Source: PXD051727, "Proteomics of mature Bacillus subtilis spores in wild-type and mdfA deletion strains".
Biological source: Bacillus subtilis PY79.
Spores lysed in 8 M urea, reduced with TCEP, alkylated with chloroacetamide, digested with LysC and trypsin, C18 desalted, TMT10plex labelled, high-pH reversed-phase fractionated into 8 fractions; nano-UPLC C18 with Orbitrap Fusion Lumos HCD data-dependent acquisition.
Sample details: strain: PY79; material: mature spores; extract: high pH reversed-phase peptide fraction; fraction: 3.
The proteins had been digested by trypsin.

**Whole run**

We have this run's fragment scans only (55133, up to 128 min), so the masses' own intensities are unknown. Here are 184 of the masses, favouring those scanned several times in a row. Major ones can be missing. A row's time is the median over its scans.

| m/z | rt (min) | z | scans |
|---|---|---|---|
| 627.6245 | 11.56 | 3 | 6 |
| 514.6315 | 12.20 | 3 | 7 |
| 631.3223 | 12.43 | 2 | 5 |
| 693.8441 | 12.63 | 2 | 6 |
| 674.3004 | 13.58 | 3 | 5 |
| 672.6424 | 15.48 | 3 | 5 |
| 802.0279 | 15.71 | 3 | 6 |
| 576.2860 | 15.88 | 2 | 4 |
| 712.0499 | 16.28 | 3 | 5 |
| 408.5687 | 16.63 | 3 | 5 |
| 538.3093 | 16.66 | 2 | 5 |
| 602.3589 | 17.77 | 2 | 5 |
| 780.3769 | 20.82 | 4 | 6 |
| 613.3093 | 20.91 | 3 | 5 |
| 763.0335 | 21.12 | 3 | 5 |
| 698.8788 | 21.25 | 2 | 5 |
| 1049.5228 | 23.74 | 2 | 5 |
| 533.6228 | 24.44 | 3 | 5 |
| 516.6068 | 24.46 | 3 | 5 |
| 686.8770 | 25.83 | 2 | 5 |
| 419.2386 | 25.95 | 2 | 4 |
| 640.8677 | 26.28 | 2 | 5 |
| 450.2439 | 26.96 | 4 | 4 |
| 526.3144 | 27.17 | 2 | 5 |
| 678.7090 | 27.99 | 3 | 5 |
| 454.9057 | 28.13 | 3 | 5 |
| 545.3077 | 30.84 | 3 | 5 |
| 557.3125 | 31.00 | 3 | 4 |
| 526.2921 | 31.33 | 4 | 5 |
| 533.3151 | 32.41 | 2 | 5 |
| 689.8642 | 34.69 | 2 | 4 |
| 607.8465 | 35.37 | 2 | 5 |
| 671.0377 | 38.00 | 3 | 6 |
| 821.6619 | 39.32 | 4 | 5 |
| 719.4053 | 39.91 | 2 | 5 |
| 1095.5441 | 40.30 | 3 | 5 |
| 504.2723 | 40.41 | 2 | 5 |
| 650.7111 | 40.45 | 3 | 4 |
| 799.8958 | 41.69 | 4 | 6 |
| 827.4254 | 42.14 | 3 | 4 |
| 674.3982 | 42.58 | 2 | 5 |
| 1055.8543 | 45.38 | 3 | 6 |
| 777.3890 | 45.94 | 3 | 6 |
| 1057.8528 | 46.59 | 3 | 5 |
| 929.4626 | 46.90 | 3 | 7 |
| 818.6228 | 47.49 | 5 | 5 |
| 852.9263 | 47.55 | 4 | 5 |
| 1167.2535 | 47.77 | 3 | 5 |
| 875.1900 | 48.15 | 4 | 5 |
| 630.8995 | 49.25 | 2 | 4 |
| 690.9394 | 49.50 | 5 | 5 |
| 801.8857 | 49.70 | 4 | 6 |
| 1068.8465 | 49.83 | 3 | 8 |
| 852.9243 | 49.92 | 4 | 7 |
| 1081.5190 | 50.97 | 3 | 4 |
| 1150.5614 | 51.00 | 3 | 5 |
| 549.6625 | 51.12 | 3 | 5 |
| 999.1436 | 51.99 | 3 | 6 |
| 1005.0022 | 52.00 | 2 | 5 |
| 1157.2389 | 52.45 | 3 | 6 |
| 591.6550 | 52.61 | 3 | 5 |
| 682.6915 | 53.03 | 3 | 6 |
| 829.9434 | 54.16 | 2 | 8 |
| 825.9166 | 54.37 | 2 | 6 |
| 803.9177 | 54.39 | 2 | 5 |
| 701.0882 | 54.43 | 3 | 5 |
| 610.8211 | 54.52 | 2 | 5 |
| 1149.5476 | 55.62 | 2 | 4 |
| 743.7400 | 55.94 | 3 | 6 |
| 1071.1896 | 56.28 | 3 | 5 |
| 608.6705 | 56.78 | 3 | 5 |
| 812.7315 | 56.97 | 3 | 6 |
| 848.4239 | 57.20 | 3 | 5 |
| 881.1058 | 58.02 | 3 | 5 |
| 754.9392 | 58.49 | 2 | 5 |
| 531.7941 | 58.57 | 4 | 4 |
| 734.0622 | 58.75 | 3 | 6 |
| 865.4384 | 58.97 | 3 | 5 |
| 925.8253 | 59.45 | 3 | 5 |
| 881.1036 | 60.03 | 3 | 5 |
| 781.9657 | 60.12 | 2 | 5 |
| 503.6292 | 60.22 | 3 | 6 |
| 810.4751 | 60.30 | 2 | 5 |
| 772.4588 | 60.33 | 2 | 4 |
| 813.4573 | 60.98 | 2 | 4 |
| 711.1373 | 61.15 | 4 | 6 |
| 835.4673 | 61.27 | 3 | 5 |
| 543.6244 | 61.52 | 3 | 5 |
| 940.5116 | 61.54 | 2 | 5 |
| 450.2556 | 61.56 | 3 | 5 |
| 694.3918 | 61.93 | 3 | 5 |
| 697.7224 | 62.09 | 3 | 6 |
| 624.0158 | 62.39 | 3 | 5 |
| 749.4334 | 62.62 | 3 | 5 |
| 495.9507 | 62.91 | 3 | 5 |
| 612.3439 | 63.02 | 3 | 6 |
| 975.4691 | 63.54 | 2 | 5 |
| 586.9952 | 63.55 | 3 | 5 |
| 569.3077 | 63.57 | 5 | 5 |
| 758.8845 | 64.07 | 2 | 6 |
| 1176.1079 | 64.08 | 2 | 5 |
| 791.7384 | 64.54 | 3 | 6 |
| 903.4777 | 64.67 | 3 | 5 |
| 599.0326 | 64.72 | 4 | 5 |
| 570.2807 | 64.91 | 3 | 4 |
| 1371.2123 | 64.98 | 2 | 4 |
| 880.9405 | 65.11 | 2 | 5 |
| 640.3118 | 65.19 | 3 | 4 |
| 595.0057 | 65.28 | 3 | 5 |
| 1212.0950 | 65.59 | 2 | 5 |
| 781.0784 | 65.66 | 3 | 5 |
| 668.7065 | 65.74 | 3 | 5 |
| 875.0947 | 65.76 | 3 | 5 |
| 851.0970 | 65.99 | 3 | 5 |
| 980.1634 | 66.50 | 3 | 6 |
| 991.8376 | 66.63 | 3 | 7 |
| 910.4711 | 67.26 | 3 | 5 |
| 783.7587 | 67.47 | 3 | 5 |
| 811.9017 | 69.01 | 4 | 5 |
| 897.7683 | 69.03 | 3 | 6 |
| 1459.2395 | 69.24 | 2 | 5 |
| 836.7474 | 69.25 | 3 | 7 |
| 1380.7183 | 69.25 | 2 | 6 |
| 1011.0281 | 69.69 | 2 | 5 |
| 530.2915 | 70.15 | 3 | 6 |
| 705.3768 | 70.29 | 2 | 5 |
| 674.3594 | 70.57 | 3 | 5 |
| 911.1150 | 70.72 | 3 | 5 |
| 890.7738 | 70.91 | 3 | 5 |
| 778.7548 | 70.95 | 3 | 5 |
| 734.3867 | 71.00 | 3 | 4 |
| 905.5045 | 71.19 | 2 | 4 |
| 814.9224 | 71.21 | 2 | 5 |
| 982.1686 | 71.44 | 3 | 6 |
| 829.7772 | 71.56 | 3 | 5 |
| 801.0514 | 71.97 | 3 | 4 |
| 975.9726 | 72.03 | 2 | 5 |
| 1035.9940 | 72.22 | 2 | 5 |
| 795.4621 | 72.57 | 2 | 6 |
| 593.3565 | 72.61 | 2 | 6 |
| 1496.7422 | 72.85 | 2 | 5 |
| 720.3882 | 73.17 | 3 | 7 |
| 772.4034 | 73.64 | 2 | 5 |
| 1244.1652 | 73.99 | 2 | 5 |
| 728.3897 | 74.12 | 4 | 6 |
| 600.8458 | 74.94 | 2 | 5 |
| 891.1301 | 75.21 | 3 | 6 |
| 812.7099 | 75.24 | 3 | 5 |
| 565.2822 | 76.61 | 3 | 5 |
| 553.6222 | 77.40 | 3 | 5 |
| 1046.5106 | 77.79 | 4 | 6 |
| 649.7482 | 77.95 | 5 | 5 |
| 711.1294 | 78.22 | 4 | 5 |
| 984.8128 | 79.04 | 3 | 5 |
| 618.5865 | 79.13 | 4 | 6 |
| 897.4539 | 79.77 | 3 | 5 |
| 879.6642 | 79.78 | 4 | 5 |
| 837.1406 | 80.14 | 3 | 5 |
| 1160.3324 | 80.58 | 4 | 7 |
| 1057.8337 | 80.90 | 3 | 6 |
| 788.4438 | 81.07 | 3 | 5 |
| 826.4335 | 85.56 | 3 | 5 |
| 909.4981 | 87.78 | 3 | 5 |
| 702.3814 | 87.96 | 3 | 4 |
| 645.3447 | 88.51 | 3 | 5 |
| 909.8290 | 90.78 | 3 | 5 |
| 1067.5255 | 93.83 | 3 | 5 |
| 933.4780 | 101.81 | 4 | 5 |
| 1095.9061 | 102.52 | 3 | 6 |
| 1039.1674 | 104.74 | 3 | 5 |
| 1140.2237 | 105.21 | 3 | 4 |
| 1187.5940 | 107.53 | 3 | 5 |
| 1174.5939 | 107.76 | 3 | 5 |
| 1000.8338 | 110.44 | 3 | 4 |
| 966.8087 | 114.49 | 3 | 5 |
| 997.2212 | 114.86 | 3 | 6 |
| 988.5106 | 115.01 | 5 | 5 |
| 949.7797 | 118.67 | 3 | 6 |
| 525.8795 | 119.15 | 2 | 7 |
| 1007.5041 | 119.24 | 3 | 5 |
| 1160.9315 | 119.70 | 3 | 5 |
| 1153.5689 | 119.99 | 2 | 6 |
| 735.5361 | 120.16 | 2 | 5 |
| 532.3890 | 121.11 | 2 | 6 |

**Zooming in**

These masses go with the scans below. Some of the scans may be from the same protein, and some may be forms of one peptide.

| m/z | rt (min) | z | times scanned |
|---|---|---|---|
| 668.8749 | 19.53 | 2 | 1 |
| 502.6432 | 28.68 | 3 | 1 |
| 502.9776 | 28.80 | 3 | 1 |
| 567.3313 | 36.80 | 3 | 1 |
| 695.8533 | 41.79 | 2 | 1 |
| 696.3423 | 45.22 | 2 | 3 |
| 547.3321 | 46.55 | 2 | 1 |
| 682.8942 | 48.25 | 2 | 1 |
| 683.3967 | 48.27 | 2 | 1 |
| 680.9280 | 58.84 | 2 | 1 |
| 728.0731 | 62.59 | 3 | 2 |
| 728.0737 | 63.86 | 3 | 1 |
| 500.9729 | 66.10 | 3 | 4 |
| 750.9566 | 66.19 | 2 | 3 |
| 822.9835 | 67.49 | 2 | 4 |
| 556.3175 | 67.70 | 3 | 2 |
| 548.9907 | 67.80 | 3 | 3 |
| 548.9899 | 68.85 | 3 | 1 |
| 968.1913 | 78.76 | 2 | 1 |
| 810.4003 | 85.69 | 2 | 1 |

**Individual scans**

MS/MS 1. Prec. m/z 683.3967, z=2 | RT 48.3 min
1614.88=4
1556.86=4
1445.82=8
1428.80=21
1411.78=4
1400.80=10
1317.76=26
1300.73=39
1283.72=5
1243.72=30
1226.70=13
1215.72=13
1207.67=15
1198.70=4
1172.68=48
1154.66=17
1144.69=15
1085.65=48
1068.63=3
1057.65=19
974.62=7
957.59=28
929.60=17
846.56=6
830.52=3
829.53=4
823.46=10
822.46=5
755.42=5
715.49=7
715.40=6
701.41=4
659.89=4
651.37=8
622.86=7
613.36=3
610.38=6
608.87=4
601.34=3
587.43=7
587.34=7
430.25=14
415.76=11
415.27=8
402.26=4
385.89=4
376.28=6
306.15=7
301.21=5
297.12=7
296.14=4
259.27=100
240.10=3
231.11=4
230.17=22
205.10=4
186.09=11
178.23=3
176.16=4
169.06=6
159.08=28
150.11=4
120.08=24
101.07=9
First choice: (tmt)-AELPDYAK(tmt) as its M+1 isotope
Certainty: tentative, 40%
Peaks accounted for:
mz,ion
230.17,tag ion
430.25,b2
823.46,y5 iso1
610.38,y3
376.28,y1
822.46,y5
755.42,b5
301.21,b1
402.26,a2

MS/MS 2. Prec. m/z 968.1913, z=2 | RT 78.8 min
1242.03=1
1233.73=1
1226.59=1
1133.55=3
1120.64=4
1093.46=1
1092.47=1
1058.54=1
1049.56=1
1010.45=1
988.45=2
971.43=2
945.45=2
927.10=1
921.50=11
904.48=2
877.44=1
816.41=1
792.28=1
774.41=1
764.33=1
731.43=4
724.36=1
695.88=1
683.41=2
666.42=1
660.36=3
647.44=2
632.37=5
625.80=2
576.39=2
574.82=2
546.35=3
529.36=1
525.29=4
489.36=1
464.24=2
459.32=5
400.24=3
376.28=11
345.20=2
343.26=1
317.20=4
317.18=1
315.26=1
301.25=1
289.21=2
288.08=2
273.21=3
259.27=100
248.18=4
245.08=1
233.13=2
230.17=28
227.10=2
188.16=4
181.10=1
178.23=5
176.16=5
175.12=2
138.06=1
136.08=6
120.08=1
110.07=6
First choice: no reliable match

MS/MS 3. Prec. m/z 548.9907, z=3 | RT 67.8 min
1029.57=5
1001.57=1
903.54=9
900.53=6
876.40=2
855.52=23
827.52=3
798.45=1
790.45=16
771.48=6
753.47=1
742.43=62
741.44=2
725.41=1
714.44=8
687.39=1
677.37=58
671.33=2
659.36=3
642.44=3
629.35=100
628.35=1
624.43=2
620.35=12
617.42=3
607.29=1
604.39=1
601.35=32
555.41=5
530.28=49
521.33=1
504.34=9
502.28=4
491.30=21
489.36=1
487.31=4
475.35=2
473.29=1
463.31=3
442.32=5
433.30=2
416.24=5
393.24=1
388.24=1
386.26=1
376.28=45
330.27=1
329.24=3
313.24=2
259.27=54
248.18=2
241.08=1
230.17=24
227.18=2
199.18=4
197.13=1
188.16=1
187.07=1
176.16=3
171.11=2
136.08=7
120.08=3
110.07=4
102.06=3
First choice: (tmt)-GENVILLGEDK(tmt)
Certainty: firm, 99%
Peaks accounted for:
mz,ion
629.35,b4
742.43,b5
677.37,y4
530.28,b3
376.28,y1
601.35,a4
230.17,tag ion
855.52,b6
491.30,y2
790.45,y5
620.35,y3
903.54,y6
714.44,a5
416.24,b2
502.28,a3
199.18,internal IL-CO
102.06,imm(E)
659.36,y4-H2O
827.52,a6
227.18,internal IL
171.11,internal LG
473.29,y2-H2O
187.07,internal GE
388.24,a2
725.41,b5-NH3

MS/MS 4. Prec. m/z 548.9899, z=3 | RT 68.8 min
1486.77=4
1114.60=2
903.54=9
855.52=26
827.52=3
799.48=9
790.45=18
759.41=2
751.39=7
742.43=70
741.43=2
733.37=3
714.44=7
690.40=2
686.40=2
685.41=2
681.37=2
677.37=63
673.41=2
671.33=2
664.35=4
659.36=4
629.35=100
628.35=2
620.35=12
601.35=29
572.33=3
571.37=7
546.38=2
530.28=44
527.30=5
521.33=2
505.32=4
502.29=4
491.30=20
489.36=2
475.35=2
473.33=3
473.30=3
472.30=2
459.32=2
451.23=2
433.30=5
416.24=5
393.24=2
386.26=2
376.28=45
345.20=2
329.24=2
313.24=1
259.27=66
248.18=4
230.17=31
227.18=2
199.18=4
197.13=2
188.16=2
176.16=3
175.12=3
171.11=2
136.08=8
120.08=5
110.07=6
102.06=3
The same precursor as scan 3. Recurring here: that scan's b5, b6, y1, y2, y3, y4, y5 and y6.
First choice: (tmt)-GENVILLGEDK(tmt)
Certainty: firm, 99%
Peaks accounted for:
mz,ion
629.35,b4
742.43,b5
677.37,y4
376.28,y1
530.28,b3
230.17,tag ion
601.35,a4
855.52,b6
491.30,y2
790.45,y5
620.35,y3
903.54,y6
714.44,a5
416.24,b2
199.18,internal IL-CO
659.36,y4-H2O
502.29,a3
473.30,y2-H2O
102.06,imm(E)
827.52,a6
171.11,internal LG
227.18,internal IL

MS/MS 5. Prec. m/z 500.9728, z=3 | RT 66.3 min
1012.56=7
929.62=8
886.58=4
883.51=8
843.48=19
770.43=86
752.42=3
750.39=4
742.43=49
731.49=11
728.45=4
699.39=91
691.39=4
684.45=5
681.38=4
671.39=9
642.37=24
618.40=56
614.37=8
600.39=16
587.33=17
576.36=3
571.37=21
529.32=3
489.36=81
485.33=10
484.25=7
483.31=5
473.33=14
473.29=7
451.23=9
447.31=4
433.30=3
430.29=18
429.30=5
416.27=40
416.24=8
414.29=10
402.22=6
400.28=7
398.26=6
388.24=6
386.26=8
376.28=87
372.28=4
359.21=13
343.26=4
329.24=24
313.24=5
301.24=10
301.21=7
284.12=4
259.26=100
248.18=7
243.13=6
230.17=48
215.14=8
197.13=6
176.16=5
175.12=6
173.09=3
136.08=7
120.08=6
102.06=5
First choice: (tmt)-VSPEGALELK(tmt)
Certainty: firm, 99%
Peaks accounted for:
mz,ion
699.39,b5
376.28,y1
770.43,b6
489.36,y2
618.40,y3
742.43,a6
230.17,tag ion
416.27,b2
642.37,b4
329.24,b1
600.39,y3-H2O
731.49,y4
485.33,a3
301.24,a1
671.39,a5
614.37,a4
883.51,b7
215.14,internal LE-CO
1012.56,b8
243.13,internal LE
398.26,b2-H2O
102.06,imm(E)
681.38,b5-H2O
284.12,internal PEG
752.42,b6-H2O

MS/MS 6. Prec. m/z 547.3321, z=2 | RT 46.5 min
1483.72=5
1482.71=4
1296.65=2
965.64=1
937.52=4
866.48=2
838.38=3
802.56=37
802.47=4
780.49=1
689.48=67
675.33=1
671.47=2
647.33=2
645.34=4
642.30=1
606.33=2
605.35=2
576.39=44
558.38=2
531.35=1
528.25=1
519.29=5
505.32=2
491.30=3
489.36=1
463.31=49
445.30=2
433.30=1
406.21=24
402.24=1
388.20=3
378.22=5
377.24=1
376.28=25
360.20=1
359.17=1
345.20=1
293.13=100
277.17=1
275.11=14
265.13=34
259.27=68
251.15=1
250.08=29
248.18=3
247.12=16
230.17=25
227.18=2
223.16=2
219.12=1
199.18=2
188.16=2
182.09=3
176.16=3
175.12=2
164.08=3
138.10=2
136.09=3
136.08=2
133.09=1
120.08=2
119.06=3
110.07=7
First choice: not identified

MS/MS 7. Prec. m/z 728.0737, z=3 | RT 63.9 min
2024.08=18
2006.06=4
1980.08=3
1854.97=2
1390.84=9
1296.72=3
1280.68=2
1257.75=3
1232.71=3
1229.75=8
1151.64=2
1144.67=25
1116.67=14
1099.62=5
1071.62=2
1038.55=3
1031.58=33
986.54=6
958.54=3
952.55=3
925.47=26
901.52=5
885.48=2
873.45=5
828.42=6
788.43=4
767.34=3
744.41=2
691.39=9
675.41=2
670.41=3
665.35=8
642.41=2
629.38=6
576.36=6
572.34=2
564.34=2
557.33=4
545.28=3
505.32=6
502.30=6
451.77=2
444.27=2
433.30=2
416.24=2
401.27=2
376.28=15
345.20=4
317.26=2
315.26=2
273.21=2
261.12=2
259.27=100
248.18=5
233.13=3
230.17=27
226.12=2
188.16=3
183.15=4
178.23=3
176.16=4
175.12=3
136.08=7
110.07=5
First choice: (tmt)-DAEK(tmt)ELLPYC(cam)EK(tmt)
Certainty: firm, 99%
Peaks accounted for:
mz,ion
1031.58,b5
230.17,tag ion
925.47,y5
1144.67,b6
376.28,y1
1116.67,a6
1229.75,a7
665.35,y3
136.08,imm(Y)
629.38,b7^2+
505.32,y2
828.42,y4
345.20,b1
545.28,b3
1257.75,b7
1038.55,y6
1280.68,y8
451.77,b4^2+
416.24,b2
1151.64,y7

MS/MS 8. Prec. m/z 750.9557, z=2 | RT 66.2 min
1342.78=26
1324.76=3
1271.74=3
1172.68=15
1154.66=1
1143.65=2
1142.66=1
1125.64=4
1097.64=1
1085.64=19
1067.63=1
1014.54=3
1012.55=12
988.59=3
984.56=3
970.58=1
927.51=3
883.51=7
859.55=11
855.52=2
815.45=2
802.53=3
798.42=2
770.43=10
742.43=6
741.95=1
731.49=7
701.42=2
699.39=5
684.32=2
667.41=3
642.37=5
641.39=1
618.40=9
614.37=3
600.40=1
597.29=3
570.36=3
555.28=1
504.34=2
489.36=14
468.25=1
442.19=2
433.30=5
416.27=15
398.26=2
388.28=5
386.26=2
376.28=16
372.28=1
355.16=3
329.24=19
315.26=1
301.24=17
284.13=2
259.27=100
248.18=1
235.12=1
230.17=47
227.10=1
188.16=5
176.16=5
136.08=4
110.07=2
The same neutral mass as scan 5, in a different charge state and at about the same time. Recurring here: that scan's b5, b6, b7, b8, y1, y2, y3 and y4.
First choice: (tmt)-VSPEGALELK(tmt)
Certainty: firm, 99%
Peaks accounted for:
mz,ion
230.17,tag ion
329.24,b1
1085.64,y8
301.24,a1
376.28,y1
1172.68,y9
416.27,b2
489.36,y2
1012.55,b8
859.55,y6
770.43,b6
618.40,y3
883.51,b7
731.49,y4
742.43,a6
699.39,b5
642.37,b4
388.28,a2
1125.64,b9
988.59,y7
802.53,y5
355.16,internal PEGA
984.56,a8
614.37,a4
597.29,internal PEGALE
284.13,internal PEG
855.52,a7
398.26,b2-H2O
600.40,y3-H2O
1154.66,y9-H2O
741.95,precursor-H2O^2+
468.25,internal PEGAL
227.10,internal PE
970.58,y7-H2O
1067.63,y8-H2O
1097.64,a9

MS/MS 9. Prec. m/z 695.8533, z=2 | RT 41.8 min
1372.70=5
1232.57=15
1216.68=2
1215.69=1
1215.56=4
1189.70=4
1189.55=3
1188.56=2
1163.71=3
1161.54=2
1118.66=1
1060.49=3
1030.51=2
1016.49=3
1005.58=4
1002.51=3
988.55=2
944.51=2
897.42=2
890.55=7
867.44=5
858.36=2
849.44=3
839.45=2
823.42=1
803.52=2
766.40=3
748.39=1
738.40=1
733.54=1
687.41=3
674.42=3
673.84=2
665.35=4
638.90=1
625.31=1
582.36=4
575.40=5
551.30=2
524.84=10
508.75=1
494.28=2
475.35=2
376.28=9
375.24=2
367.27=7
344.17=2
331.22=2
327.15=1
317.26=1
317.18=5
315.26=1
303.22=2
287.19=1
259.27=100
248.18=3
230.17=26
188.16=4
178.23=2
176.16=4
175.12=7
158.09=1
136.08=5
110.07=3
First choice: (tmt)-TYGNTTYWR
Certainty: good, 90%
Peaks accounted for:
mz,ion
230.17,tag ion
175.12,y1
136.08,imm(Y)
867.44,b6
665.35,b4
766.40,b5
849.44,b6-H2O
1002.51,a7
1060.49,y8
331.22,b1
344.17,y2-NH3
494.28,b2
897.42,y7
1030.51,b7
303.22,a1
839.45,a6
551.30,b3
158.09,y1-NH3
738.40,a5
748.39,b5-H2O
625.31,y4

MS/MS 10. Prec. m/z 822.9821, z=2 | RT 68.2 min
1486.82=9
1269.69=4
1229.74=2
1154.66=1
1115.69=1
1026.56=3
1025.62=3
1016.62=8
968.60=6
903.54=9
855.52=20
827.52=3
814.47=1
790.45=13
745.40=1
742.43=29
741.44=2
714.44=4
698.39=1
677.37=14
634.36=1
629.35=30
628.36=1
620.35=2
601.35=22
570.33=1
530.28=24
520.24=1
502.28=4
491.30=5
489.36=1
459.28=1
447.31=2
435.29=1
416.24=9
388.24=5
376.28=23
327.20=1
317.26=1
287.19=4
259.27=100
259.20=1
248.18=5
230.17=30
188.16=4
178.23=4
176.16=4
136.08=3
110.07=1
Same neutral mass as scan 3, at another charge and at about the same time. Recurring here: that scan's b5, b6, y1, y2, y3, y4, y5 and y6.
First choice: (tmt)-GENVILLGEDK(tmt)
Certainty: firm, 99%
Peaks accounted for:
mz,ion
230.17,tag ion
629.35,b4
742.43,b5
530.28,b3
376.28,y1
601.35,a4
855.52,b6
677.37,y4
790.45,y5
903.54,y6
416.24,b2
1016.62,y7
968.60,b7
491.30,y2
388.24,a2
502.28,a3
1269.69,b10
287.19,b1
714.44,a5
827.52,a6
1025.62,b8
620.35,y3
1229.74,y9
1154.66,b9
259.20,a1
1115.69,y8
327.20,internal NVI
814.47,precursor-NH3^2+

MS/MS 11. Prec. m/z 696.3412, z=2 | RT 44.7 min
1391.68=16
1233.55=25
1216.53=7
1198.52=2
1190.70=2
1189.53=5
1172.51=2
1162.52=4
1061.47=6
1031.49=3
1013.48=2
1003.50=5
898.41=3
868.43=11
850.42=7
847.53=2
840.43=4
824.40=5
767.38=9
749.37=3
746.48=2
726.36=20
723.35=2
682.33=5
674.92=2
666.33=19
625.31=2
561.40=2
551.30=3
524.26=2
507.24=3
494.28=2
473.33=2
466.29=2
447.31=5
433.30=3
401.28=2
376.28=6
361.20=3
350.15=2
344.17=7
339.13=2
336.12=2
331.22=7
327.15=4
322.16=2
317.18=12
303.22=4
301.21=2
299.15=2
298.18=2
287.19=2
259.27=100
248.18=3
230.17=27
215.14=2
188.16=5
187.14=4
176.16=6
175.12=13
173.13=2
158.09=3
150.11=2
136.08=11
Relative to scan 9, the neutral mass is about 0.98 Da heavier. The peaks in common include scan 9's b1, b2, b3, y1 and y4. Shifted by that mass: that scan's b4 to 666.33, b5 to 767.38, b6 to 868.43, b7 to 1031.49, y7 to 898.41.
First choice: (tmt)-TYGN(deam)TTYWR
Certainty: firm, 99%
Peaks accounted for:
mz,ion
230.17,tag ion
726.36,y5
666.33,b4
1391.68,precursor
175.12,y1
868.43,b6
136.08,imm(Y)
767.38,b5
850.42,b6-H2O
344.17,y2-NH3
331.22,b1
1061.47,y8
1003.50,a7
303.22,a1
840.43,a6
158.09,y1-NH3
1031.49,b7
898.41,y7
551.30,b3
507.24,y3-NH3
361.20,y2
749.37,b5-H2O
494.28,b2
1013.48,b7-H2O
524.26,y3
625.31,y4
466.29,a2
336.12,internal YGN(deam)

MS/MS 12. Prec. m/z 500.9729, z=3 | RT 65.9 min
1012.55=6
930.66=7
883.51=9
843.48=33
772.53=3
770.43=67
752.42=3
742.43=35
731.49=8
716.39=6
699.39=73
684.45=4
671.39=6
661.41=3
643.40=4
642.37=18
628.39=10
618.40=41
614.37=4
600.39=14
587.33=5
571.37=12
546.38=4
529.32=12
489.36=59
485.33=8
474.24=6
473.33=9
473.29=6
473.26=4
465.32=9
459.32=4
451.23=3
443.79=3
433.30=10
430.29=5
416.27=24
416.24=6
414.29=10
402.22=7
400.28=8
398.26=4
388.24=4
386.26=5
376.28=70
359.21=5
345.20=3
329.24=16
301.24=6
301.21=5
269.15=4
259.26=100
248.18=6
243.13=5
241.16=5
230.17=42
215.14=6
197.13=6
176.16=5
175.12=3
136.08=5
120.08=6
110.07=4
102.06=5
The same neutral mass as scan 8, in a different charge state and at about the same time. Shared peaks include scan 8's b5, b6, b7, b8, y1, y2, y3 and y4.
First choice: (tmt)-VSPEGALELK(tmt)
Certainty: firm, 99%
Peaks accounted for:
mz,ion
699.39,b5
376.28,y1
770.43,b6
489.36,y2
230.17,tag ion
618.40,y3
742.43,a6
416.27,b2
642.37,b4
329.24,b1
600.39,y3-H2O
883.51,b7
731.49,y4
485.33,a3
215.14,internal LE-CO
301.24,a1
671.39,a5
1012.55,b8
243.13,internal LE
102.06,imm(E)
398.26,b2-H2O
614.37,a4
752.42,b6-H2O

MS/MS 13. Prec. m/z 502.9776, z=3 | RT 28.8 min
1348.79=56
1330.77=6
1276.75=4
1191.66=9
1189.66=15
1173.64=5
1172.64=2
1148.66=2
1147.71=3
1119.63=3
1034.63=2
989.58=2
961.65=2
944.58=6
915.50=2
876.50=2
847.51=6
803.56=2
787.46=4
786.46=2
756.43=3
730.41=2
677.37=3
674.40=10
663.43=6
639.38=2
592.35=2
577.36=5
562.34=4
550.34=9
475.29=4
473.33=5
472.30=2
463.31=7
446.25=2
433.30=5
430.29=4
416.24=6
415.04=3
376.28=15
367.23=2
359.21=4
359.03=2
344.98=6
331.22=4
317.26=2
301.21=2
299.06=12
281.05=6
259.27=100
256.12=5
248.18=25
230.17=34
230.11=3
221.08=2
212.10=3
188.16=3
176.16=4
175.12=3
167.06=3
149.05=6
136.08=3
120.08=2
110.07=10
First choice: (tmt)-ELK(tmt)DEGK(tmt) as its M+1 isotope
Certainty: good, 90%
Peaks accounted for:
mz,ion
230.17,tag ion
376.28,y1
944.58,b4
433.30,y2
359.21,b1
562.34,y3
331.22,a1
1147.71,y6
677.37,y4
472.30,b2
1034.63,y5

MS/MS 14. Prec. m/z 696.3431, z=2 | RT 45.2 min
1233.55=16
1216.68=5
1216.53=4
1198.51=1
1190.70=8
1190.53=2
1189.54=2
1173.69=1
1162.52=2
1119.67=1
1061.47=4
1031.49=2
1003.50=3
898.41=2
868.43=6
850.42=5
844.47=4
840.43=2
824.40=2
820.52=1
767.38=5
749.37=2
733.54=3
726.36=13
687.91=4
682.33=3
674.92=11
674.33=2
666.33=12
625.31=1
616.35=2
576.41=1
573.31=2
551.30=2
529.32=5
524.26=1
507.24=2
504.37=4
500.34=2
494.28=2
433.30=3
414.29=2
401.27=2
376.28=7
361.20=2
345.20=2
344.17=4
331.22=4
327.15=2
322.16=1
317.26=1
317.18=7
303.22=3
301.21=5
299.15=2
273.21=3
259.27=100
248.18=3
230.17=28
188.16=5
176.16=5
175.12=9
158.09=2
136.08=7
Same precursor as scan 11. Shared peaks include that scan's b7, y1, y2, y3, y4, y5, y7 and y8.
First choice: (tmt)-TYGN(deam)TTYWR
Certainty: firm, 99%
Peaks accounted for:
mz,ion
230.17,tag ion
726.36,y5
666.33,b4
175.12,y1
136.08,imm(Y)
868.43,b6
850.42,b6-H2O
767.38,b5
331.22,b1
344.17,y2-NH3
1061.47,y8
1003.50,a7
303.22,a1
1031.49,b7
840.43,a6
158.09,y1-NH3
898.41,y7
494.28,b2
551.30,b3
507.24,y3-NH3
361.20,y2
749.37,b5-H2O
524.26,y3
625.31,y4

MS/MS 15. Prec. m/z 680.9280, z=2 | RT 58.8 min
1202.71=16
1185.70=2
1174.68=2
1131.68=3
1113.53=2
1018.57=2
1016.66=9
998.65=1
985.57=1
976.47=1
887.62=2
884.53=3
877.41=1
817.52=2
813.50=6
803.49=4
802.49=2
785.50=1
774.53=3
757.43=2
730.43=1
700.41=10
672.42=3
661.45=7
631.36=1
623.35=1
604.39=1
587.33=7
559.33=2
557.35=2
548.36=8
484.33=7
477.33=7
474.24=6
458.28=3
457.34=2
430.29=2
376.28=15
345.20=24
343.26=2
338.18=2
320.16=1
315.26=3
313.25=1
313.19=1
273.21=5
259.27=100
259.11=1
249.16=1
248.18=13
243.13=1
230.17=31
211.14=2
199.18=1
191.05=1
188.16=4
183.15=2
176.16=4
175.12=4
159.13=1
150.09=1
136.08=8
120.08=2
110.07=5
First choice: (tmt)-N(deam)ELIIATK(tmt)
Certainty: firm, 99%
Peaks accounted for:
mz,ion
230.17,tag ion
345.20,b1
376.28,y1
700.41,b4
1016.66,y7
548.36,y3
587.33,b3
661.45,y4
477.33,y2
813.50,b5
474.24,b2
672.42,precursor-NH3^2+
884.53,b6
774.53,y5
559.33,a3
887.62,y6
785.50,a5
998.65,y7-H2O

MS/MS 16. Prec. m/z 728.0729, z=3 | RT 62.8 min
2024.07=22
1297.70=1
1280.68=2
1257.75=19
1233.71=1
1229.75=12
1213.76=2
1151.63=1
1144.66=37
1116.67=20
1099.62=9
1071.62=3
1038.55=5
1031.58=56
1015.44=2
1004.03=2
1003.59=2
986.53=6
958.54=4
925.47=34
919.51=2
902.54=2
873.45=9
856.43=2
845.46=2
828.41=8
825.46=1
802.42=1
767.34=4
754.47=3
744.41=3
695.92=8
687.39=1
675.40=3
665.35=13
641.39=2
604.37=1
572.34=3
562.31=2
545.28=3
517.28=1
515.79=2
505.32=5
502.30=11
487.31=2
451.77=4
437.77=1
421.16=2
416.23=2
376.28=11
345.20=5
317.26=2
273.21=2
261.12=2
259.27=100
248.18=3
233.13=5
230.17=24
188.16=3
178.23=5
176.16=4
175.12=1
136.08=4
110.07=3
The same precursor as scan 7. The peaks in common include scan 7's y1, y2, y3, y4, y5, y6, y7 and y8.
First choice: (tmt)-DAEK(tmt)ELLPYC(cam)EK(tmt)
Certainty: firm, 99%
Peaks accounted for:
mz,ion
1031.58,b5
1144.66,b6
925.47,y5
230.17,tag ion
1116.67,a6
1257.75,b7
665.35,y3
1229.75,a7
376.28,y1
828.41,y4
345.20,b1
505.32,y2
233.13,internal PY-CO
1038.55,y6
136.08,imm(Y)
451.77,b4^2+
545.28,b3
902.54,b4
261.12,internal PY
919.51,y11^2+
1003.59,a5
1280.68,y8
421.16,internal PYC(cam)
416.23,b2
487.31,y2-H2O
1151.63,y7
687.39,internal AEK(tmt)E
517.28,a3

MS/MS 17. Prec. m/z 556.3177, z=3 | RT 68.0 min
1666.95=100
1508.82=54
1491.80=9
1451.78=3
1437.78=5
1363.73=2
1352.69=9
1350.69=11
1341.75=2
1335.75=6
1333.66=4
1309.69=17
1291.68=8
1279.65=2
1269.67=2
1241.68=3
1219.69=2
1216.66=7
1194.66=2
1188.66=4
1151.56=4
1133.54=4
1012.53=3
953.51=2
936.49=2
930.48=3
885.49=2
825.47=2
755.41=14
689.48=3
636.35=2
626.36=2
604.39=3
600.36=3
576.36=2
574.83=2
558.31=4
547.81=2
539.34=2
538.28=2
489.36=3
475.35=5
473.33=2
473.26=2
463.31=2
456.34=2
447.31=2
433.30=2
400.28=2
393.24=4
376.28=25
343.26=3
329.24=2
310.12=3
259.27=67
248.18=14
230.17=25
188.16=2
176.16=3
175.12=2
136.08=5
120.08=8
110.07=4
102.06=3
First choice: none found

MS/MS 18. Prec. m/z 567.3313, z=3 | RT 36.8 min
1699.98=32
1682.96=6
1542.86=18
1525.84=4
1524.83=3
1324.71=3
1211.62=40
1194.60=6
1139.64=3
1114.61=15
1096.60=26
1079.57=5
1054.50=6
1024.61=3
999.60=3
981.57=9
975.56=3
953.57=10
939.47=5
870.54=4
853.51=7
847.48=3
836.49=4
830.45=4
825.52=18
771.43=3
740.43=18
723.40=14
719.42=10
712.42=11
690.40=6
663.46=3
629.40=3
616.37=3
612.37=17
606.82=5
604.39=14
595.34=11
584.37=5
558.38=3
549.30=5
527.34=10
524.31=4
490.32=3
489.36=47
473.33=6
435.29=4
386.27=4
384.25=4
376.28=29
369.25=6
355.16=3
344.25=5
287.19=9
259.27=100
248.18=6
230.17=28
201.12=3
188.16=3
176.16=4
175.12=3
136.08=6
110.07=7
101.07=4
First choice: (tmt)-RPEQLQDN(deam)LK(tmt)
Certainty: firm, 99%
Peaks accounted for:
mz,ion
489.36,y2
1211.62,b8
1699.98,precursor
376.28,y1
230.17,tag ion
1096.60,b7
825.52,a5
740.43,b4
612.37,b3
723.40,b4-NH3
604.39,y3
595.34,b3-NH3
719.42,y4
953.57,a6
981.57,b6
853.51,b5
1194.60,b8-NH3
584.37,a3
1079.57,b7-NH3
830.45,y5-NH3
836.49,b5-NH3
386.27,b1
101.07,imm(Q)
1324.71,b9
847.48,y5
355.16,internal PEQ

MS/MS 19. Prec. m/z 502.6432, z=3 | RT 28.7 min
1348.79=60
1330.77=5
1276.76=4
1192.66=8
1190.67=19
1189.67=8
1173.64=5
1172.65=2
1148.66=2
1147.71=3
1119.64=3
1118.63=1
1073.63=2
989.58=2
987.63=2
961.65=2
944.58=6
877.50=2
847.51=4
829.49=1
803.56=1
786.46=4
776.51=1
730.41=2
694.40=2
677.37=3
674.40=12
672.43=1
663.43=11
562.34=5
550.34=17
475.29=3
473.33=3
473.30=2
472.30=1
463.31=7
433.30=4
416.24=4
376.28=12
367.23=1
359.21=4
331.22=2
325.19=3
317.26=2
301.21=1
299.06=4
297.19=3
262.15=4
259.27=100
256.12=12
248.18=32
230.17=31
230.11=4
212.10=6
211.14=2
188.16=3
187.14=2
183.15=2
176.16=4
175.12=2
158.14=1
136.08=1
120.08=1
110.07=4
First choice: (tmt)-ELK(tmt)DEGK(tmt)
Certainty: good, 90%
Peaks accounted for:
mz,ion
230.17,tag ion
376.28,y1
944.58,b4
562.34,y3
433.30,y2
359.21,b1
677.37,y4
1147.71,y6
331.22,a1
1073.63,b5
472.30,b2

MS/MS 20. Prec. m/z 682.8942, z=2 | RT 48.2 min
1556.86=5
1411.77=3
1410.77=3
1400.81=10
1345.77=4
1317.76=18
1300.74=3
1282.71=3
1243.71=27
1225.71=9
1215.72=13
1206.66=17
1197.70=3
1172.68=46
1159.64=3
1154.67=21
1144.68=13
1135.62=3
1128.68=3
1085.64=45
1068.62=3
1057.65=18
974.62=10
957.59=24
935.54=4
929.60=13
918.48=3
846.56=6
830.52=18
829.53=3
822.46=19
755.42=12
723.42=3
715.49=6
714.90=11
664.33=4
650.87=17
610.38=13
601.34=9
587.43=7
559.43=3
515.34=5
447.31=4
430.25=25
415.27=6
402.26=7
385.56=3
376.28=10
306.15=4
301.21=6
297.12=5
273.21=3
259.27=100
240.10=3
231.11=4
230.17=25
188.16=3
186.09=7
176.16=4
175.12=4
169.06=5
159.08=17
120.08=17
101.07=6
First choice: (tmt)-AELPDYAK(tmt)
Certainty: firm, 99%
Peaks accounted for:
mz,ion
430.25,b2
230.17,tag ion
822.46,y5
610.38,y3
755.42,b5
376.28,y1
402.26,a2
301.21,b1
515.34,a3
447.31,y2
935.54,y6
273.21,a1
918.48,b6

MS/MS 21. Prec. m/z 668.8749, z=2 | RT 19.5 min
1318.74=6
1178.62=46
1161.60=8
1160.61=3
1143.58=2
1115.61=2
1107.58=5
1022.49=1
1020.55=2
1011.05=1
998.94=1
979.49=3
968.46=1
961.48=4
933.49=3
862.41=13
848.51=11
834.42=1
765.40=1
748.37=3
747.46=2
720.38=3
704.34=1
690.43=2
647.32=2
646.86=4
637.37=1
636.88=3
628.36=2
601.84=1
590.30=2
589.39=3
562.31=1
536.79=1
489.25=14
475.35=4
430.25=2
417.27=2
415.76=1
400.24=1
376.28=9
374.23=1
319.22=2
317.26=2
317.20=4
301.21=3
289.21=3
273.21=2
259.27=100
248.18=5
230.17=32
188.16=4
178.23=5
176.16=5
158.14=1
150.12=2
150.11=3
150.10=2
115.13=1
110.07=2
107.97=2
First choice: (tmt)-SGDTGTNVK(tmt)
Certainty: firm, 99%
Peaks accounted for:
mz,ion
230.17,tag ion
489.25,b3
862.41,b7
848.51,y6
376.28,y1
961.48,b8
317.20,b1
475.35,y2
289.21,a1
748.37,b6
933.49,a8
720.38,a6
589.39,y3
690.43,y4
647.32,b5
590.30,b4
1020.55,y8
747.46,y5
374.23,b2
562.31,a4
834.42,a7

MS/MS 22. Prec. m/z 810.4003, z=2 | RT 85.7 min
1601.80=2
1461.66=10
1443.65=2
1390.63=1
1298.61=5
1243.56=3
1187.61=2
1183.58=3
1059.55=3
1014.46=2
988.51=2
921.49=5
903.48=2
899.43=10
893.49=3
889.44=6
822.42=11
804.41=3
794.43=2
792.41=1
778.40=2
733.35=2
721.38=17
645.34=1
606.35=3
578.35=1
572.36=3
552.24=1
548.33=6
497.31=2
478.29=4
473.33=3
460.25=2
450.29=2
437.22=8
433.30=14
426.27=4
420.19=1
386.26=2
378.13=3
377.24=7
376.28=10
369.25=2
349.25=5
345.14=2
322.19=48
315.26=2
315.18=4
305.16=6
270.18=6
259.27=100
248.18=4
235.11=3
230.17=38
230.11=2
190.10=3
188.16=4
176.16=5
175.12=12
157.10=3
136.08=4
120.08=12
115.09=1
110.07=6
First choice: (tmt)-FTQDTVFDDFR
Certainty: firm, 99%
Peaks accounted for:
mz,ion
322.19,y2
230.17,tag ion
721.38,b4
120.08,imm(F)
175.12,y1
822.42,b5
899.43,y7
437.22,y3
377.24,b1
305.16,y2-NH3
349.25,a1
1298.61,b9
921.49,b6
478.29,b2
1243.56,y10
606.35,b3
804.41,b5-H2O
1183.58,b8
893.49,a6
378.13,internal FDD
450.29,a2
794.43,a5
345.14,internal TQD
903.48,b6-H2O
1014.46,y8
420.19,y3-NH3
552.24,y4
578.35,a3

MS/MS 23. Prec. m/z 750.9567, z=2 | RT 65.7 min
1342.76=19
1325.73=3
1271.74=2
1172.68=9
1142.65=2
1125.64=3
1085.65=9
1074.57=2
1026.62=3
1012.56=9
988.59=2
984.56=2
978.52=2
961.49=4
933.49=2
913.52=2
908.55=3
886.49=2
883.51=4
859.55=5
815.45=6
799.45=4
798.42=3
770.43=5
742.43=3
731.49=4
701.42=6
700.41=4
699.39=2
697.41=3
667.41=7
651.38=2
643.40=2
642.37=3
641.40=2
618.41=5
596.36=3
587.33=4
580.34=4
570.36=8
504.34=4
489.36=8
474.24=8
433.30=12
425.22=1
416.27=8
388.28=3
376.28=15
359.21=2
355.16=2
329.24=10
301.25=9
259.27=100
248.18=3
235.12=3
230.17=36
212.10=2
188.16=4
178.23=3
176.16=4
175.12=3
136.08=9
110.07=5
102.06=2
The same neutral mass as scan 12, in a different charge state and at about the same time. Recurring here: that scan's b5, b6, b7, b8, y1, y2, y3 and y4.
First choice: (tmt)-VSPEGALELK(tmt)
Certainty: firm, 99%
Peaks accounted for:
mz,ion
230.17,tag ion
376.28,y1
329.24,b1
1085.65,y8
301.25,a1
1012.56,b8
1172.68,y9
416.27,b2
489.36,y2
770.43,b6
618.41,y3
859.55,y6
883.51,b7
731.49,y4
642.37,b4
1125.64,b9
742.43,a6
388.28,a2
699.39,b5
984.56,a8
988.59,y7
355.16,internal PEGA
102.06,imm(E)

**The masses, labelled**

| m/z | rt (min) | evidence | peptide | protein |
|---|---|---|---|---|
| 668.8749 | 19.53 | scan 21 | (tmt)-SGDTGTNVK(tmt) | ctpA |
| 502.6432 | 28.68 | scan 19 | (tmt)-ELK(tmt)DEGK(tmt) | yccK |
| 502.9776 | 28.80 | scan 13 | (tmt)-ELK(tmt)DEGK(tmt) as its M+1 isotope | yccK |
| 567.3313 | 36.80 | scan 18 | (tmt)-RPEQLQDN(deam)LK(tmt) | yccK |
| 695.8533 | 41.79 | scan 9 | (tmt)-TYGNTTYWR | tgl |
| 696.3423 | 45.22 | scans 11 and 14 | (tmt)-TYGN(deam)TTYWR | tgl |
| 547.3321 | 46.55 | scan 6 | unknown | - |
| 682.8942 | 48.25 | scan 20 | (tmt)-AELPDYAK(tmt) | ctpA |
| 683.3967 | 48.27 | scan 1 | (tmt)-AELPDYAK(tmt) as its M+1 isotope (only a guess) | ctpA, if the peptide is right |
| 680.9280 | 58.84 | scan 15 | (tmt)-N(deam)ELIIATK(tmt) | yccK |
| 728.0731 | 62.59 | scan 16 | (tmt)-DAEK(tmt)ELLPYC(cam)EK(tmt) | yccK |
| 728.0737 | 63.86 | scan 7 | (tmt)-DAEK(tmt)ELLPYC(cam)EK(tmt) | yccK |
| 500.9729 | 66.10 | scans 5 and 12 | (tmt)-VSPEGALELK(tmt) | tgl |
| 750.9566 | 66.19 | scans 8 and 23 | (tmt)-VSPEGALELK(tmt) | tgl |
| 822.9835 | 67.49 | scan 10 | (tmt)-GENVILLGEDK(tmt) | tgl |
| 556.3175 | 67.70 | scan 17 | unknown | - |
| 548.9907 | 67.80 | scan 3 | (tmt)-GENVILLGEDK(tmt) | tgl |
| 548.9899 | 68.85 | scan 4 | (tmt)-GENVILLGEDK(tmt) | tgl |
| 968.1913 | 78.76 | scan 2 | unknown | - |
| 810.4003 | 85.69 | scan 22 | (tmt)-FTQDTVFDDFR | yccK |

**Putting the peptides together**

- Scans 3, 4, 5, 8, 9, 10, 11, 12, 14 and 23: 3 peptides of Protein-glutamine gamma-glutamyltransferase (tgl, P40746). These scans cover residues 75-93 and 186-196 of its 245 residues.
- Scans 7, 13, 15, 16, 18, 19 and 22: 5 peptides of Uncharacterized oxidoreductase YccK (yccK, P46905). These scans cover residues 79-86, 144-150, 186-197, 217-227 and 282-291 of its 310 residues.
- Scans 20 and 21: 2 peptides of Carboxy-terminal processing protease CtpA (ctpA, O34666). These scans cover residues 363-370 and 382-390 of its 466 residues. Scan 1 may belong here too.